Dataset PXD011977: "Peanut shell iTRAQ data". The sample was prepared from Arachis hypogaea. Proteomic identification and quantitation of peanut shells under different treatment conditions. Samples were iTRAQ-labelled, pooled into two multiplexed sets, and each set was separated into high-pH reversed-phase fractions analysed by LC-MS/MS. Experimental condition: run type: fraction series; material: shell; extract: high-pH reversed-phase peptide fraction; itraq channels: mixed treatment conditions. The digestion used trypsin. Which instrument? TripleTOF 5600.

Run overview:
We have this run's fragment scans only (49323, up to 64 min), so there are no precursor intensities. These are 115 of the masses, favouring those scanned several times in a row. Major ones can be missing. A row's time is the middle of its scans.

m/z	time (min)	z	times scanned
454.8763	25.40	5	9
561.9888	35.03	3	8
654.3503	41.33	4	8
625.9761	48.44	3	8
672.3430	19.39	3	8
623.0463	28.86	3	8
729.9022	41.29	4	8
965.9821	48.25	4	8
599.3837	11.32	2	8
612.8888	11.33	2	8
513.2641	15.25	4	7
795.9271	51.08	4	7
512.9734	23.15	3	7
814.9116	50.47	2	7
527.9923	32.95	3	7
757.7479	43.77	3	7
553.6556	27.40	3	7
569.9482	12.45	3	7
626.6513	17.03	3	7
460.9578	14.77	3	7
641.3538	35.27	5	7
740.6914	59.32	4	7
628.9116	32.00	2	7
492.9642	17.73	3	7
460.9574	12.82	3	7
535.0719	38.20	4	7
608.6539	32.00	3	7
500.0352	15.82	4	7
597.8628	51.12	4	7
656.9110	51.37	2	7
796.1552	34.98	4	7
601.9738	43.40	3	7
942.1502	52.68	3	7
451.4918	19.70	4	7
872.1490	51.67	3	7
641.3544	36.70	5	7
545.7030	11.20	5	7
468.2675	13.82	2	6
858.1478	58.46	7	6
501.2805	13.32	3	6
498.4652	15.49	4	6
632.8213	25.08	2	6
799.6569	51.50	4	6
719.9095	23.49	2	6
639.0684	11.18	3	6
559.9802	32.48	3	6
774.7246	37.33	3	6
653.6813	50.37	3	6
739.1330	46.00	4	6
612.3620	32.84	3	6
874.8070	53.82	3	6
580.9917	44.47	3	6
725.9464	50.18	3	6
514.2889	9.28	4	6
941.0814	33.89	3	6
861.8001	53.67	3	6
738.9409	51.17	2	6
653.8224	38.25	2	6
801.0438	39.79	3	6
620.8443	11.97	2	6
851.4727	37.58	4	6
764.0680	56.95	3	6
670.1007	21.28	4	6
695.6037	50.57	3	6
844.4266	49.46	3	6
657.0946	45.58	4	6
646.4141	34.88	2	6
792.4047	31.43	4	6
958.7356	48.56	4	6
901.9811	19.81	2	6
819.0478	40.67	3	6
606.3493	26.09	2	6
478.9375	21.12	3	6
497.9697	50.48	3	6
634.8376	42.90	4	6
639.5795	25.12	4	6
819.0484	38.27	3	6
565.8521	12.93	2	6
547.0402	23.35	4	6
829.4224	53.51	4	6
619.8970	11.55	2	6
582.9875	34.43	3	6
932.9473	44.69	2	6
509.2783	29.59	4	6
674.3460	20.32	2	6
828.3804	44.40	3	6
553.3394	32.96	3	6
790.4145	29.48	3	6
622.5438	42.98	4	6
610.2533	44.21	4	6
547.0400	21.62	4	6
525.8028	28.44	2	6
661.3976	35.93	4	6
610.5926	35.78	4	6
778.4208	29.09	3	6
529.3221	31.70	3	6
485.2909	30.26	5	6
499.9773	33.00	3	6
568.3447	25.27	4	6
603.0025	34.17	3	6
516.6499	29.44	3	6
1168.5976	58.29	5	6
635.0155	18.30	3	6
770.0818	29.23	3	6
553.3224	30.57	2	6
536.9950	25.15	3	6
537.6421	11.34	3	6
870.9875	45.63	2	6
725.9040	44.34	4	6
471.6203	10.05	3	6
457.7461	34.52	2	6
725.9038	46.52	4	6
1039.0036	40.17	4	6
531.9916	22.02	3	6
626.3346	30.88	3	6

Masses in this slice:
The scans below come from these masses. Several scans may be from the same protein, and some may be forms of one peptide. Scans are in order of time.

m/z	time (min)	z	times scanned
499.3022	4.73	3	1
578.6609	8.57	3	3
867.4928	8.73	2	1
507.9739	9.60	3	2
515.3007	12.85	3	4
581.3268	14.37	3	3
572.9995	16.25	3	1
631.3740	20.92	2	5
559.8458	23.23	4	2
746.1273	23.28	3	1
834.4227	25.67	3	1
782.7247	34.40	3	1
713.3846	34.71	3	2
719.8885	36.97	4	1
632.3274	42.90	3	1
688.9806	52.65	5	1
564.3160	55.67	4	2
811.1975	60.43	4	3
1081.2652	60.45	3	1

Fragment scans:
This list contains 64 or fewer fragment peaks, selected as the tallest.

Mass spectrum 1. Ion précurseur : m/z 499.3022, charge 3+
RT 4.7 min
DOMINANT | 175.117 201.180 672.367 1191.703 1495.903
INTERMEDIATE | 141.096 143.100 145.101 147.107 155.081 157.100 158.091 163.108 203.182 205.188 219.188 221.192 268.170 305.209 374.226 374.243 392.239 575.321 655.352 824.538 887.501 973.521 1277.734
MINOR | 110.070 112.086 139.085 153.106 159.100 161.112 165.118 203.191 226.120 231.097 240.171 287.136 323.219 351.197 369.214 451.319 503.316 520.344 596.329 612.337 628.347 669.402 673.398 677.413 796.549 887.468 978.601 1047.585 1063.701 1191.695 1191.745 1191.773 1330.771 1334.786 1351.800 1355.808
Likeliest peptide: (itraq8)-SK(itraq8)PGLTER
Est. probability: 99%
Source protein: Lysine--tRNA ligase (Ahy_A01g001534, A0A445ENV4)
Labelled peaks: 175.117 is y1, 575.321 is y5, 672.367 is y6, 392.239 is b1, 824.538 is b2, 978.601 is b4, 158.091 is y1-NH3, 287.136 is y2-NH3, 655.352 is y6-NH3, 796.549 is a2, 112.086 is imm R-NH3, 305.209 is intact tag

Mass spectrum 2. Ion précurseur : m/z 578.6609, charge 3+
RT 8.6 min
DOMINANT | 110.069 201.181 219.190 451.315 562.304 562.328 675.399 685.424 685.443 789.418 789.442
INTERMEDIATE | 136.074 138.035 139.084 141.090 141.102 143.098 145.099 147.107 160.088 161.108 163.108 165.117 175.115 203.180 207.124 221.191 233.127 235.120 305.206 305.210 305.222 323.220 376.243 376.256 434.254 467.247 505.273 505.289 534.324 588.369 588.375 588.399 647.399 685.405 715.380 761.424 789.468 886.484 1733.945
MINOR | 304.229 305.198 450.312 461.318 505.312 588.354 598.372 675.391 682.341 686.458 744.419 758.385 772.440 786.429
Likeliest peptide: (itraq8)-AEGINPYPHK(itraq8)
Est. probability: 99%
Source protein: Lysine--tRNA ligase (Ahy_A01g001534, A0A445ENV4)
Labelled peaks: 451.315 is y1, 588.375 is y2, 685.424 is y3, 376.256 is b1, 505.289 is b2, 562.304 is b3, 675.399 is b4, 789.442 is b5, 886.484 is b6, 534.324 is a3, 647.399 is a4, 110.069 is imm H, 136.074 is imm Y, 305.210 is intact tag

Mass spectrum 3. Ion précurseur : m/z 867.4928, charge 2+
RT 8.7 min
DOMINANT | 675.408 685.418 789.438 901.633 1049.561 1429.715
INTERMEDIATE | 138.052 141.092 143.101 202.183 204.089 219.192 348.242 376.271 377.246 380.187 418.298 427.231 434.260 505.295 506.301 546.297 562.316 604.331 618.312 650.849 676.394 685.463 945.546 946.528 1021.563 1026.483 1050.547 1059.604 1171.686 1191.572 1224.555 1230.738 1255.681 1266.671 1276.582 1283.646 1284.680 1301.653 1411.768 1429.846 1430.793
The same neutral mass as scan 2, in a different charge state and at about the same time. Shared peaks include scan 2's b2, b3, b4, b5 and y3.
Likeliest peptide: (itraq8)-AEGINPYPHK(itraq8)
Est. probability: 95%
Source protein: Lysine--tRNA ligase (Ahy_A01g001534, A0A445ENV4)
Labelled peaks: 685.418 is y3, 945.546 is y5, 1059.604 is y6, 505.295 is b2, 562.316 is b3, 675.408 is b4, 789.438 is b5, 1049.561 is b7, 1283.646 is b9, 1021.563 is a7, 1255.681 is a9

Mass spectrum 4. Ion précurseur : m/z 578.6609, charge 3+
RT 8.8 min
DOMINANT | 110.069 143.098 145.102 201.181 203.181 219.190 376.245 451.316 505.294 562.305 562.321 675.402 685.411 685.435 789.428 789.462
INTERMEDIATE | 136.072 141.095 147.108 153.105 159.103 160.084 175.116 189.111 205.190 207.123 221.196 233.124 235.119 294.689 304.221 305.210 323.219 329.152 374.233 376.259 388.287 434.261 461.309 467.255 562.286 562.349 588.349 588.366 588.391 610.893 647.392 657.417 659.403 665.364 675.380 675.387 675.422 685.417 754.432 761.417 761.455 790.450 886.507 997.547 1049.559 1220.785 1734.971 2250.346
Same precursor as scan 2 and at about the same time. Shared peaks include scan 2's b2, b4, b5, y1, y2 and y3.
Likeliest peptide: (itraq8)-AEGINPYPHK(itraq8)
Est. probability: 99%
Source protein: Lysine--tRNA ligase (Ahy_A01g001534, A0A445ENV4)
Labelled peaks: 451.316 is y1, 588.366 is y2, 294.689 is y2(2+), 685.435 is y3, 376.245 is b1, 505.294 is b2, 562.321 is b3, 675.402 is b4, 789.428 is b5, 886.507 is b6, 1049.559 is b7, 110.069 is imm H

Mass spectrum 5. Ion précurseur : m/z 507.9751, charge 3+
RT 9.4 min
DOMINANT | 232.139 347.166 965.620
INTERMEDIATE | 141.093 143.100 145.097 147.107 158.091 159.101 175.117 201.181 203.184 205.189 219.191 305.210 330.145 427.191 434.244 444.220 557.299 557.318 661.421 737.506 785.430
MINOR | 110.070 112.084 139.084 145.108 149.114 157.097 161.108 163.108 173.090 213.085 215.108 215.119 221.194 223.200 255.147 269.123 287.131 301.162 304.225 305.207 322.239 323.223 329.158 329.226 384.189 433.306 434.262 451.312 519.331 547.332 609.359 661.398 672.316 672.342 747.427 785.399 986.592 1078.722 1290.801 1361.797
Likeliest peptide: (itraq8)-K(itraq8)IDIPN(deam)GR
Est. probability: 99%
Source protein: K Homology domain-containing protein (Ahy_B06g085850, A0A444YVT5)
Labelled peaks: 175.117 is y1, 232.139 is y2, 347.166 is y3, 444.220 is y4, 557.299 is y5, 672.342 is y6, 785.430 is y7, 737.506 is b1, 965.620 is b3, 1078.722 is b4, 1290.801 is b6, 158.091 is y1-NH3, 329.158 is y3-H2O, 330.145 is y3-NH3, 427.191 is y4-NH3, 213.085 is internal-PN(deam), 305.210 is intact tag

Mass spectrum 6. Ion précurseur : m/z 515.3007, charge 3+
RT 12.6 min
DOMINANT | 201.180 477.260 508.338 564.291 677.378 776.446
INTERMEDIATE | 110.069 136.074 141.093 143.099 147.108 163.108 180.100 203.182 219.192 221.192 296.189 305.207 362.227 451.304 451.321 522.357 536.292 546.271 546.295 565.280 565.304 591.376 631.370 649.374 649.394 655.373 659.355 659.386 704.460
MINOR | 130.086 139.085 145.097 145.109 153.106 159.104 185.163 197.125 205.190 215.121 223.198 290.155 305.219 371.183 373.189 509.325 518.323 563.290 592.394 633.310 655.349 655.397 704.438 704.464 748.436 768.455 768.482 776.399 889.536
Likeliest peptide: (itraq8)-GDSIVLM(ox)GK(itraq8)
Est. probability: 99%
Source protein: 60S acidic ribosomal protein P0 (Ahy_B06g085769, A0A444YVI6)
Labelled peaks: 451.321 is y1, 508.338 is y2, 655.373 is y3, 768.455 is y4, 362.227 is b1, 477.260 is b2, 564.291 is b3, 677.378 is b4, 776.446 is b5, 889.536 is b6, 591.376 is y3-CH4SO, 704.460 is y4-CH4SO, 659.355 is b4-H2O, 536.292 is a3

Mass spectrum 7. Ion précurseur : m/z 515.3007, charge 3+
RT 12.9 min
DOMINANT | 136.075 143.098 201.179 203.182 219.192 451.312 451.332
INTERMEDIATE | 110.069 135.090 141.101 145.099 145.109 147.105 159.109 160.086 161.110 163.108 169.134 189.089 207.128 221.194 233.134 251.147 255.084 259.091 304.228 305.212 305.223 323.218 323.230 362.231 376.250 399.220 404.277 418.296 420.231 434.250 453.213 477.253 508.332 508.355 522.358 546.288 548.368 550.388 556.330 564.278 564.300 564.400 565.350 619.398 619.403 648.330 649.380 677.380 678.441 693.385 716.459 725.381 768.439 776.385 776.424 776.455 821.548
Same precursor as scan 6 and at about the same time. Shared peaks include scan 6's b1, b2, b3, b4, b5, y1, y2 and y4.
Likeliest peptide: (itraq8)-GDSIVLM(ox)GK(itraq8)
Est. probability: 98%
Source protein: 60S acidic ribosomal protein P0 (Ahy_B06g085769, A0A444YVI6)
Labelled peaks: 451.312 is y1, 508.332 is y2, 768.439 is y4, 362.231 is b1, 477.253 is b2, 564.300 is b3, 677.380 is b4, 776.455 is b5, 546.288 is b3-H2O, 649.380 is a4, 305.212 is intact tag

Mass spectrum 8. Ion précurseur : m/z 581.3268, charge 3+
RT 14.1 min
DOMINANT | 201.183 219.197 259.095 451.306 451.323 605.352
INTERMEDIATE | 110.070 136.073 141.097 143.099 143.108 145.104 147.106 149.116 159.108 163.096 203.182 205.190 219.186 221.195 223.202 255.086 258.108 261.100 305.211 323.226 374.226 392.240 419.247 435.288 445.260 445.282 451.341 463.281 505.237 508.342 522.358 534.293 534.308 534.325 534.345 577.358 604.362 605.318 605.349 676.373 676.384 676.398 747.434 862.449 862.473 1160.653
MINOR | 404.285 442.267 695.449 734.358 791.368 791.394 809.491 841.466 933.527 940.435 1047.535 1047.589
Likeliest peptide: (itraq8)-SAAAAADANLMK(itraq8)
Est. probability: 99%
Source protein: Lysine--tRNA ligase (Ahy_A01g001534, A0A445ENV4)
Labelled peaks: 451.323 is y1, 695.449 is y3, 809.491 is y4, 392.240 is b1, 463.281 is b2, 534.325 is b3, 605.352 is b4, 676.398 is b5, 747.434 is b6, 862.449 is b7, 1047.535 is b9, 445.282 is b2-H2O, 435.288 is a2, 258.108 is internal-AAD

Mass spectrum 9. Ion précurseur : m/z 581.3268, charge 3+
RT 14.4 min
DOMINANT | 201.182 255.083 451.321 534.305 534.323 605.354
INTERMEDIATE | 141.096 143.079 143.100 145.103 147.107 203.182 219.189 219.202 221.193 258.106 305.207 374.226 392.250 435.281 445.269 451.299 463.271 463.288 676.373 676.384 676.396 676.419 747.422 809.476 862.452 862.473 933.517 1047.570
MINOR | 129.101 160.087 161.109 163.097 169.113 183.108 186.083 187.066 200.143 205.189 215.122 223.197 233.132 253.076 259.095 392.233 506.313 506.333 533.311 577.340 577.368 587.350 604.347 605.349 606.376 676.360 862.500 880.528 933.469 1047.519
Same precursor as scan 8 and at about the same time. The peaks in common include scan 8's b3, b4, b5, b6, b7, b9, y1 and y4.
Likeliest peptide: (itraq8)-SAAAAADANLMK(itraq8)
Est. probability: 99%
Source protein: Lysine--tRNA ligase (Ahy_A01g001534, A0A445ENV4)
Labelled peaks: 451.321 is y1, 809.476 is y4, 880.528 is y5, 392.250 is b1, 463.288 is b2, 534.323 is b3, 605.354 is b4, 676.396 is b5, 747.422 is b6, 862.452 is b7, 1047.519 is b9, 445.269 is b2-H2O, 587.350 is b4-H2O, 435.281 is a2, 506.333 is a3, 577.368 is a4

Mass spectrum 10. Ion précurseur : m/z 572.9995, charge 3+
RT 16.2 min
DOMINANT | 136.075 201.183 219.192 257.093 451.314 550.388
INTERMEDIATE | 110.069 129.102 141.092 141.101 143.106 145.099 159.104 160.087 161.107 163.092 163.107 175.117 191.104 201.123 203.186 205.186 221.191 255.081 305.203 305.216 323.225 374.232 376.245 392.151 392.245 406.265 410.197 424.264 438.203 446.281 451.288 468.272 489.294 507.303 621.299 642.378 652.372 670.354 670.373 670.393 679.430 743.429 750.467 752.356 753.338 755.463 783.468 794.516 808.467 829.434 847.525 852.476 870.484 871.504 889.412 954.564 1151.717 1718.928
Likeliest peptide: (itraq8)-TTYISPAEVK(itraq8)
Est. probability: 99%
Source protein: Germin-like protein (Ahy_B09g095763, A0A444XH70)
Labelled peaks: 451.314 is y1, 550.388 is y2, 679.430 is y3, 750.467 is y4, 847.525 is y5, 424.264 is y5(2+), 406.265 is b1, 507.303 is b2, 670.373 is b3, 783.468 is b4, 870.484 is b5, 489.294 is b2-H2O, 652.372 is b3-H2O, 852.476 is b5-H2O, 642.378 is a3, 755.463 is a4, 136.075 is imm Y

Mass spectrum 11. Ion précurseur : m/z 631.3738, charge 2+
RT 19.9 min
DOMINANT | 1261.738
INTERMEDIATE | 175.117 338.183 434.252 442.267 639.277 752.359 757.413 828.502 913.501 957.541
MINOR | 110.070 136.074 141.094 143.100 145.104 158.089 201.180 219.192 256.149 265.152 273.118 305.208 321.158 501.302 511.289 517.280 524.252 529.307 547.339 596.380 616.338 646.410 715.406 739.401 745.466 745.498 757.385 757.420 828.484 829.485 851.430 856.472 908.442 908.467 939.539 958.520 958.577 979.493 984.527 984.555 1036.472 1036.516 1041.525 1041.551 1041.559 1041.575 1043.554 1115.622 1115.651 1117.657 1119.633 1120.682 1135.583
Likeliest peptide: (itraq8)-ELVVGGLDR
Est. probability: 99%
Source protein: Lysine--tRNA ligase (Ahy_A01g001534, A0A445ENV4)
Labelled peaks: 175.117 is y1, 517.280 is y5, 616.338 is y6, 715.406 is y7, 828.502 is y8, 434.252 is b1, 547.339 is b2, 646.410 is b3, 745.466 is b4, 273.118 is y2-NH3, 1261.738 is p
Probable second peptide in the scan: (itraq8)-HSIDVGAGVIDADYR, charge 3, m/z 631.33; its peaks: 338.183 is y2, 752.359 is y6, 757.413 is b4, 908.442 is y8, 913.501 is b6, 1041.559 is b8

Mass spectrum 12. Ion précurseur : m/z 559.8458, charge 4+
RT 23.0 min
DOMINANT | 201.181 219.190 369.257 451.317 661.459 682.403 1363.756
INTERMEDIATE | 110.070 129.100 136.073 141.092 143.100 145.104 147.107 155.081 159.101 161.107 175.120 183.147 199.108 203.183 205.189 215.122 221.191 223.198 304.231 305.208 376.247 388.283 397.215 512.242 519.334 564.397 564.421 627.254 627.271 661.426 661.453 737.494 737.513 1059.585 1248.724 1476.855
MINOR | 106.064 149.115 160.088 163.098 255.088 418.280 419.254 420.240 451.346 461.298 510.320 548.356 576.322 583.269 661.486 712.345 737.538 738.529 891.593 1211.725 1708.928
Likeliest peptide: (itraq8)-K(itraq8)PGIEDDIVPLK(itraq8)
Est. probability: 99%
Source protein: Aspartic proteinase (Ahy_B09g096232, A0A444XJA2)
Labelled peaks: 451.317 is y1, 564.397 is y2, 661.453 is y3, 737.513 is b1, 369.257 is b1(2+), 891.593 is b3, 1248.724 is b6, 1363.756 is b7, 1476.855 is b8

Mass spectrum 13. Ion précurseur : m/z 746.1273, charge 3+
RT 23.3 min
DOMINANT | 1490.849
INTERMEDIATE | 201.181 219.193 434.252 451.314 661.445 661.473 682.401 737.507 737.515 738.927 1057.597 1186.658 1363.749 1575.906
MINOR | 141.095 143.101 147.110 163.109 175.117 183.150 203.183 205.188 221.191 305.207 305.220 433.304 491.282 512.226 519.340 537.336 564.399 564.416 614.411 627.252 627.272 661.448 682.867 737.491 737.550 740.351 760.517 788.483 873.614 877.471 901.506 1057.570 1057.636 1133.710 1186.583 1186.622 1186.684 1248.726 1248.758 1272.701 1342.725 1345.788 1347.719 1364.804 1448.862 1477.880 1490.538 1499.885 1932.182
The same neutral mass as scan 12, in a different charge state and at about the same time. Recurring here: that scan's b1, b6, b7, y1, y2 and y3.
Likeliest peptide: (itraq8)-K(itraq8)PGIEDDIVPLK(itraq8)
Est. probability: 99%
Source protein: Aspartic proteinase (Ahy_B09g096232, A0A444XJA2)
Labelled peaks: 451.314 is y1, 564.399 is y2, 661.448 is y3, 760.517 is y4, 873.614 is y5, 1345.788 is y9, 1499.885 is y11, 737.515 is b1, 1133.710 is b5, 1248.726 is b6, 1363.749 is b7, 682.401 is b7(2+), 738.927 is b8(2+), 1575.906 is b9, 433.304 is y1-H2O

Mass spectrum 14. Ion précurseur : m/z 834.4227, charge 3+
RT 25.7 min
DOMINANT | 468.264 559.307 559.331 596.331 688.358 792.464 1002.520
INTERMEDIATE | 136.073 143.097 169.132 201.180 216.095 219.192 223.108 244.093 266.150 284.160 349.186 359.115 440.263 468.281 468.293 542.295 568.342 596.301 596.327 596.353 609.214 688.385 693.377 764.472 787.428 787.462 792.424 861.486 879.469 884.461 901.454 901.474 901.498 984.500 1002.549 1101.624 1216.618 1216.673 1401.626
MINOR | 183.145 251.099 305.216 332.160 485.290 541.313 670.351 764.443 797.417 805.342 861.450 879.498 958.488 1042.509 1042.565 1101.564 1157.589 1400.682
Likeliest peptide: (itraq8)-YQPVSYNEDVTNVEPLSSR
Est. probability: 99%
Source protein: Rho-N domain-containing protein 1 (DS421_19g640630, A0A6B9V4V0)
Labelled peaks: 349.186 is y3, 559.331 is y5, 688.358 is y6, 787.428 is y7, 901.474 is y8, 1002.520 is y9, 1216.618 is y11, 468.281 is b1, 596.331 is b2, 693.377 is b3, 792.464 is b4, 879.498 is b5, 1042.565 is b6, 1400.682 is b9, 332.160 is y3-NH3, 541.313 is y5-H2O, 542.295 is y5-NH3, 670.351 is y6-H2O, 884.461 is y8-NH3, 984.500 is y9-H2O, 861.486 is b5-H2O, 568.342 is a2, 244.093 is internal-NE, 266.150 is internal-PVS-H2O, 284.160 is internal-PVS, 136.073 is imm Y, 305.216 is intact tag

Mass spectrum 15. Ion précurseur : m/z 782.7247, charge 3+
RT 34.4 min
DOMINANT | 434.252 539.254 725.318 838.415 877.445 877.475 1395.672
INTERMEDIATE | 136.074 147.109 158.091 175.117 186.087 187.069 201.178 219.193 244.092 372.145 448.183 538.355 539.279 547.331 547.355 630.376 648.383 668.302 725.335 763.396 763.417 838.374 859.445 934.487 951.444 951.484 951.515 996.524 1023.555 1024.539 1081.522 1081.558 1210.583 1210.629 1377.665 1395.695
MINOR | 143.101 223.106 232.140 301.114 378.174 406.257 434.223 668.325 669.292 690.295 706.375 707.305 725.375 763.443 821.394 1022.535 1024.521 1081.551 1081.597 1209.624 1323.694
Likeliest peptide: (itraq8)-EITDNFGENALIGEGSYGR
Est. probability: 99%
Source protein: non-specific serine/threonine protein kinase (Ahy_B06g080774, A0A444YIX7)
Labelled peaks: 175.117 is y1, 232.140 is y2, 539.254 is y5, 668.302 is y6, 725.318 is y7, 838.415 is y8, 951.484 is y9, 1022.535 is y10, 434.252 is b1, 547.331 is b2, 648.383 is b3, 763.417 is b4, 877.445 is b5, 1024.521 is b6, 1081.551 is b7, 1210.583 is b8, 1395.672 is b10, 158.091 is y1-NH3, 378.174 is y3-NH3, 707.305 is y7-H2O, 821.394 is y8-NH3, 630.376 is b3-H2O, 859.445 is b5-H2O, 1377.665 is b10-H2O, 406.257 is a1, 996.524 is a6, 186.087 is internal-NA, 187.069 is internal-GE, 244.092 is internal-EN, 301.114 is internal-GEN, 448.183 is internal-NFGE, 136.074 is imm Y

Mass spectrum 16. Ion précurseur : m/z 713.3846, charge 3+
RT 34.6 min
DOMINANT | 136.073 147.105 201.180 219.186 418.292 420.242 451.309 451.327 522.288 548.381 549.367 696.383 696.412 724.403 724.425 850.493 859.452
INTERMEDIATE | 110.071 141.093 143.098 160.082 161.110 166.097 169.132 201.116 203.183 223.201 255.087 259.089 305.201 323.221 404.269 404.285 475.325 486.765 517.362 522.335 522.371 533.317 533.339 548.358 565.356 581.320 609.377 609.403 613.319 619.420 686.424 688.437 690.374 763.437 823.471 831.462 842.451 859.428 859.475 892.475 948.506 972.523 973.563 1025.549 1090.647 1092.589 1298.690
Likeliest peptide: (itraq8)-DIYYIAADSVNSAK(itraq8)
Est. probability: 99%
Source protein: Uncharacterized protein (Ahy_B07g088881, A0A444YFP3)
Labelled peaks: 451.327 is y1, 609.377 is y3, 305.201 is y3(2+), 420.242 is b1, 533.317 is b2, 696.383 is b3, 859.452 is b4, 972.523 is b5, 1025.549 is b6-H2O, 136.073 is imm Y

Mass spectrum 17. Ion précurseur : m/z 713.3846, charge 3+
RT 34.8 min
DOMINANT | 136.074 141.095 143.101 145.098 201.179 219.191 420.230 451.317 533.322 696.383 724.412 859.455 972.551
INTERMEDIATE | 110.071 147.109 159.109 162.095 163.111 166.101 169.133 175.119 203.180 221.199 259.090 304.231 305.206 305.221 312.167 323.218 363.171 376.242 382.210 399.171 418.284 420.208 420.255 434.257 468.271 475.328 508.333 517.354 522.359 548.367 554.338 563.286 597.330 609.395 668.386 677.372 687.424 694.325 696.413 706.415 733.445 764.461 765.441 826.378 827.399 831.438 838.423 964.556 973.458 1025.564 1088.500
Same precursor as scan 16 and at about the same time. The peaks in common include that scan's b2, b3, b4 and y1.
Likeliest peptide: (itraq8)-DIYYIAADSVNSAK(itraq8)
Est. probability: 99%
Source protein: Uncharacterized protein (Ahy_B07g088881, A0A444YFP3)
Labelled peaks: 451.317 is y1, 522.359 is y2, 609.395 is y3, 533.322 is b2, 696.383 is b3, 859.455 is b4, 972.551 is b5, 706.415 is y4-NH3, 1025.564 is b6-H2O, 668.386 is a3, 136.074 is imm Y

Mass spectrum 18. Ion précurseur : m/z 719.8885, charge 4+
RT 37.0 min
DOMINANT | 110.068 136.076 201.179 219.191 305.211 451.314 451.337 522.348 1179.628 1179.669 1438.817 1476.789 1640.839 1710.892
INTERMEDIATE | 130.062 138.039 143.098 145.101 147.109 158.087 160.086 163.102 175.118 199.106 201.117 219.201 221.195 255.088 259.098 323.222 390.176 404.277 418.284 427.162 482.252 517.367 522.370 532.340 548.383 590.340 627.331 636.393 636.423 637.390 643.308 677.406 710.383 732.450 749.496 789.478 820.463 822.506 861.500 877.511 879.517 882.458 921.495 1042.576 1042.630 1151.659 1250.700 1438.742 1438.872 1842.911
Likeliest peptide: (itraq8)-VLGTFGYHAPEYAMTGQLNAK(itraq8)
Est. probability: 99%
Source protein: non-specific serine/threonine protein kinase (Ahy_B06g080774, A0A444YIX7)
Labelled peaks: 451.314 is y1, 522.348 is y2, 636.393 is y3, 749.496 is y4, 404.277 is b1, 517.367 is b2, 822.506 is b5, 879.517 is b6, 1042.576 is b7, 1179.628 is b8, 1250.700 is b9, 1476.789 is b11, 1710.892 is b13, 732.450 is y4-NH3, 861.500 is b6-H2O, 110.068 is imm H, 136.076 is imm Y, 305.211 is intact tag

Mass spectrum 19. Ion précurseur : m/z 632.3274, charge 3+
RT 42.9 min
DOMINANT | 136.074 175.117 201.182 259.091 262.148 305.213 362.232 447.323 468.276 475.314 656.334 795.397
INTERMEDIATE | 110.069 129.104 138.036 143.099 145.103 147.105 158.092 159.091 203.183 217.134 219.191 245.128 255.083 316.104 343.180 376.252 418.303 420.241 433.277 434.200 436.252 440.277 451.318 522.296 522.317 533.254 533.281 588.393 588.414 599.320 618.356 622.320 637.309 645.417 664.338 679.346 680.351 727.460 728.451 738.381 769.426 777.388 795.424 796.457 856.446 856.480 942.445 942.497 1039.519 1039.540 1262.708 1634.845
Likeliest peptide: (itraq8)-YMGISPFGTDAYLR
Est. probability: 99%
Source protein: Mitochondrial proton/calcium exchanger protein (Ahy_A03g010708, A0A445DN96)
Labelled peaks: 175.117 is y1, 522.296 is y4, 738.381 is y6, 795.397 is y7, 1039.519 is y9, 468.276 is b1, 599.320 is b2, 656.334 is b3, 769.426 is b4, 856.446 is b5, 158.092 is y1-NH3, 777.388 is y7-H2O, 440.277 is a1, 136.074 is imm Y, 305.213 is intact tag

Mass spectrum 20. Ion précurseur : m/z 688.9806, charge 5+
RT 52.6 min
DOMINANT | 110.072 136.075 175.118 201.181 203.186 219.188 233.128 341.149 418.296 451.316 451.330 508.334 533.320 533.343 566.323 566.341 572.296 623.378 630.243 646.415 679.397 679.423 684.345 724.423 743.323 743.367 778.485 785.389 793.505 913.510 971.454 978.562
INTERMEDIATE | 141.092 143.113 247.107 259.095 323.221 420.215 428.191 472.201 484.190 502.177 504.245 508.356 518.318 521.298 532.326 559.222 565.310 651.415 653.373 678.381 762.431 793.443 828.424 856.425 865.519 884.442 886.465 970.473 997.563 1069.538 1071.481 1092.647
Likeliest peptide: (itraq8)-LDLFAGGIVPLHSHPDASEMLLVTDGK(itraq8)
Est. probability: 90%
Source protein: Germin-like protein (Ahy_B09g095763, A0A444XH70)
Labelled peaks: 451.316 is y1, 508.334 is y2, 623.378 is y3, 724.423 is y4, 418.296 is b1, 533.320 is b2, 646.415 is b3, 978.562 is b7, 110.072 is imm H

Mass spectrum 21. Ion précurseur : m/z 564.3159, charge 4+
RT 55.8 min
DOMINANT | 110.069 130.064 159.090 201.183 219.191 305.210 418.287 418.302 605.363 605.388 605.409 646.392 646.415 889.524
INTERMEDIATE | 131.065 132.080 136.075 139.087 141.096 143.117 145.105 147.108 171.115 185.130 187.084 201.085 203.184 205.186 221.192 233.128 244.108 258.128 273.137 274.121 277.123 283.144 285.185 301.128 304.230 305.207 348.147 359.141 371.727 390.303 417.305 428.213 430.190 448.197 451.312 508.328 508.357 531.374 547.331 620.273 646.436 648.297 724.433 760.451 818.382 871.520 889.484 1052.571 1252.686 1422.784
Likeliest peptide: (itraq8)-LIDWGLAEFYHPGK(itraq8)
Est. probability: 99%
Source protein: Casein kinase II subunit alpha (Ahy_A01g003465, A0A445ETE7)
Labelled peaks: 451.312 is y1, 605.388 is y3, 371.727 is y4(2+), 1052.571 is y6, 1252.686 is y8, 1422.784 is y10, 418.302 is b1, 531.374 is b2, 646.415 is b3, 889.524 is b5, 390.303 is a1, 448.197 is internal-FYH, 110.069 is imm H, 136.075 is imm Y, 159.090 is imm W

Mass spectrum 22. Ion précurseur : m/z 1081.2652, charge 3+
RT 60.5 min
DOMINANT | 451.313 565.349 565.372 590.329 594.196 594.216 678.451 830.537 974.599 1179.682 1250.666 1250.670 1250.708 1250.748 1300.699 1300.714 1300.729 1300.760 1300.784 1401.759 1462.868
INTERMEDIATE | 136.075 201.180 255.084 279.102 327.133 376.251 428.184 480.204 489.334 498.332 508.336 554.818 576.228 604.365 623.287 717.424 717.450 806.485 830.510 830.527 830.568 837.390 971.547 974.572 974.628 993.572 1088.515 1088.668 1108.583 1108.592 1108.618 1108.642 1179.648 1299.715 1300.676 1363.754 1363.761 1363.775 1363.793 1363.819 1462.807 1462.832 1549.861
Likeliest peptide: (itraq8)-AIDLLYDAALVSSGFTPDNPAQLGGK(itraq8)
Est. probability: 99%
Source protein: Uncharacterized protein (Ahy_B07g088881, A0A444YFP3)
Labelled peaks: 451.313 is y1, 508.336 is y2, 565.372 is y3, 678.451 is y4, 974.599 is y7, 1300.714 is y10, 1401.759 is y11, 376.251 is b1, 489.334 is b2, 604.365 is b3, 717.450 is b4, 830.527 is b5, 1108.618 is b7, 1179.648 is b8, 1250.708 is b9, 1363.775 is b10, 1462.832 is b11, 1549.861 is b12, 136.075 is imm Y

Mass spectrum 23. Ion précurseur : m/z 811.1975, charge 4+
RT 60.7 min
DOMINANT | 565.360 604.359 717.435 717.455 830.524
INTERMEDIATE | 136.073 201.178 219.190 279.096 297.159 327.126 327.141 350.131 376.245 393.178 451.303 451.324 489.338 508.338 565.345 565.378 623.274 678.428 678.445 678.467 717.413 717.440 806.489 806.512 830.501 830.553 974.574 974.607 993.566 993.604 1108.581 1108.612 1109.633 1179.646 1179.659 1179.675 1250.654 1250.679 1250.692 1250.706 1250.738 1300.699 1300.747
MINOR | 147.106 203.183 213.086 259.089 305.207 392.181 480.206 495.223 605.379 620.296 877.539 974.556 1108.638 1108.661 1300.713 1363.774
The same neutral mass as scan 22, at another charge and at about the same time. The peaks in common include scan 22's b9, b10, y1, y2, y3, y4, y7 and y10.
Likeliest peptide: (itraq8)-AIDLLYDAALVSSGFTPDNPAQLGGK(itraq8)
Est. probability: 99%
Source protein: Uncharacterized protein (Ahy_B07g088881, A0A444YFP3)
Labelled peaks: 451.324 is y1, 508.338 is y2, 565.360 is y3, 678.445 is y4, 806.512 is y5, 877.539 is y6, 974.607 is y7, 1300.713 is y10, 376.245 is b1, 489.338 is b2, 604.359 is b3, 717.440 is b4, 830.524 is b5, 993.604 is b6, 1108.612 is b7, 1179.659 is b8, 1250.692 is b9, 1363.774 is b10, 213.086 is internal-PD, 279.096 is internal-YD, 327.126 is internal-PDN, 350.131 is internal-YDA, 392.181 is internal-LYD, 393.178 is internal-SGFT, 623.274 is internal-PDNPAQ, 136.073 is imm Y

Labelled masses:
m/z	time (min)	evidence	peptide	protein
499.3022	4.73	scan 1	(itraq8)-SK(itraq8)PGLTER	Lysine--tRNA ligase (A0A445ENV4)
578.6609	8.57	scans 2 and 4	(itraq8)-AEGINPYPHK(itraq8)	Lysine--tRNA ligase (A0A445ENV4)
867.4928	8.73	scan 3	(itraq8)-AEGINPYPHK(itraq8)	Lysine--tRNA ligase (A0A445ENV4)
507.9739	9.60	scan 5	(itraq8)-K(itraq8)IDIPN(deam)GR	K Homology domain-containing protein (A0A444YVT5)
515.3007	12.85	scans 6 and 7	(itraq8)-GDSIVLM(ox)GK(itraq8)	60S acidic ribosomal protein P0 (A0A444YVI6)
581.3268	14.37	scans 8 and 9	(itraq8)-SAAAAADANLMK(itraq8)	Lysine--tRNA ligase (A0A445ENV4)
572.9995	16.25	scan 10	(itraq8)-TTYISPAEVK(itraq8)	Germin-like protein (A0A444XH70)
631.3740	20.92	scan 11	(itraq8)-ELVVGGLDR	Lysine--tRNA ligase (A0A445ENV4)
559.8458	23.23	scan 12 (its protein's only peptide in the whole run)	(itraq8)-K(itraq8)PGIEDDIVPLK(itraq8)	Aspartic proteinase (A0A444XJA2) (rests on one peptide)
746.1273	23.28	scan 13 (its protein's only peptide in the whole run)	(itraq8)-K(itraq8)PGIEDDIVPLK(itraq8)	Aspartic proteinase (A0A444XJA2) (rests on one peptide)
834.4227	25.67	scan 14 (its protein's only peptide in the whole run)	(itraq8)-YQPVSYNEDVTNVEPLSSR	Rho-N domain-containing protein 1 (A0A6B9V4V0) (rests on one peptide)
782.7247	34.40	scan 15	(itraq8)-EITDNFGENALIGEGSYGR	non-specific serine/threonine protein kinase (A0A444YIX7)
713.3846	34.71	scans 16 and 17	(itraq8)-DIYYIAADSVNSAK(itraq8)	Uncharacterized protein (A0A444YFP3)
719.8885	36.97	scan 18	(itraq8)-VLGTFGYHAPEYAMTGQLNAK(itraq8)	non-specific serine/threonine protein kinase (A0A444YIX7)
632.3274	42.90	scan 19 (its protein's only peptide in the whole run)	(itraq8)-YMGISPFGTDAYLR	Mitochondrial proton/calcium exchanger protein (A0A445DN96) (rests on one peptide)
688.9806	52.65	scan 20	(itraq8)-LDLFAGGIVPLHSHPDASEMLLVTDGK(itraq8)	Germin-like protein (A0A444XH70)
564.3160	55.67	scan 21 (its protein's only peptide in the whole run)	(itraq8)-LIDWGLAEFYHPGK(itraq8)	Casein kinase II subunit alpha (A0A445ETE7) (rests on one peptide)
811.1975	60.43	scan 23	(itraq8)-AIDLLYDAALVSSGFTPDNPAQLGGK(itraq8)	Uncharacterized protein (A0A444YFP3)
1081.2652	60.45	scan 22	(itraq8)-AIDLLYDAALVSSGFTPDNPAQLGGK(itraq8)	Uncharacterized protein (A0A444YFP3)

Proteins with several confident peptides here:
- Scans 1, 2, 3, 4, 8, 9 and 11: 4 peptides of Lysine--tRNA ligase (Ahy_A01g001534, A0A445ENV4). These scans cover residues 119-128, 249-260, 362-370 and 533-540 of its 632 residues.
- Scans 10 and 20: 2 peptides of Germin-like protein (Ahy_B09g095763, A0A444XH70). These scans cover residues 89-115 and 189-198 of its 208 residues.
- Scans 15 and 18: 2 peptides of non-specific serine/threonine protein kinase (Ahy_B06g080774, A0A444YIX7). These scans cover residues 157-175 and 329-349 of its 454 residues.
- Scans 16, 17, 22 and 23: 2 peptides of Uncharacterized protein (Ahy_B07g088881, A0A444YFP3). These scans cover residues 547-560 and 717-742 of its 789 residues.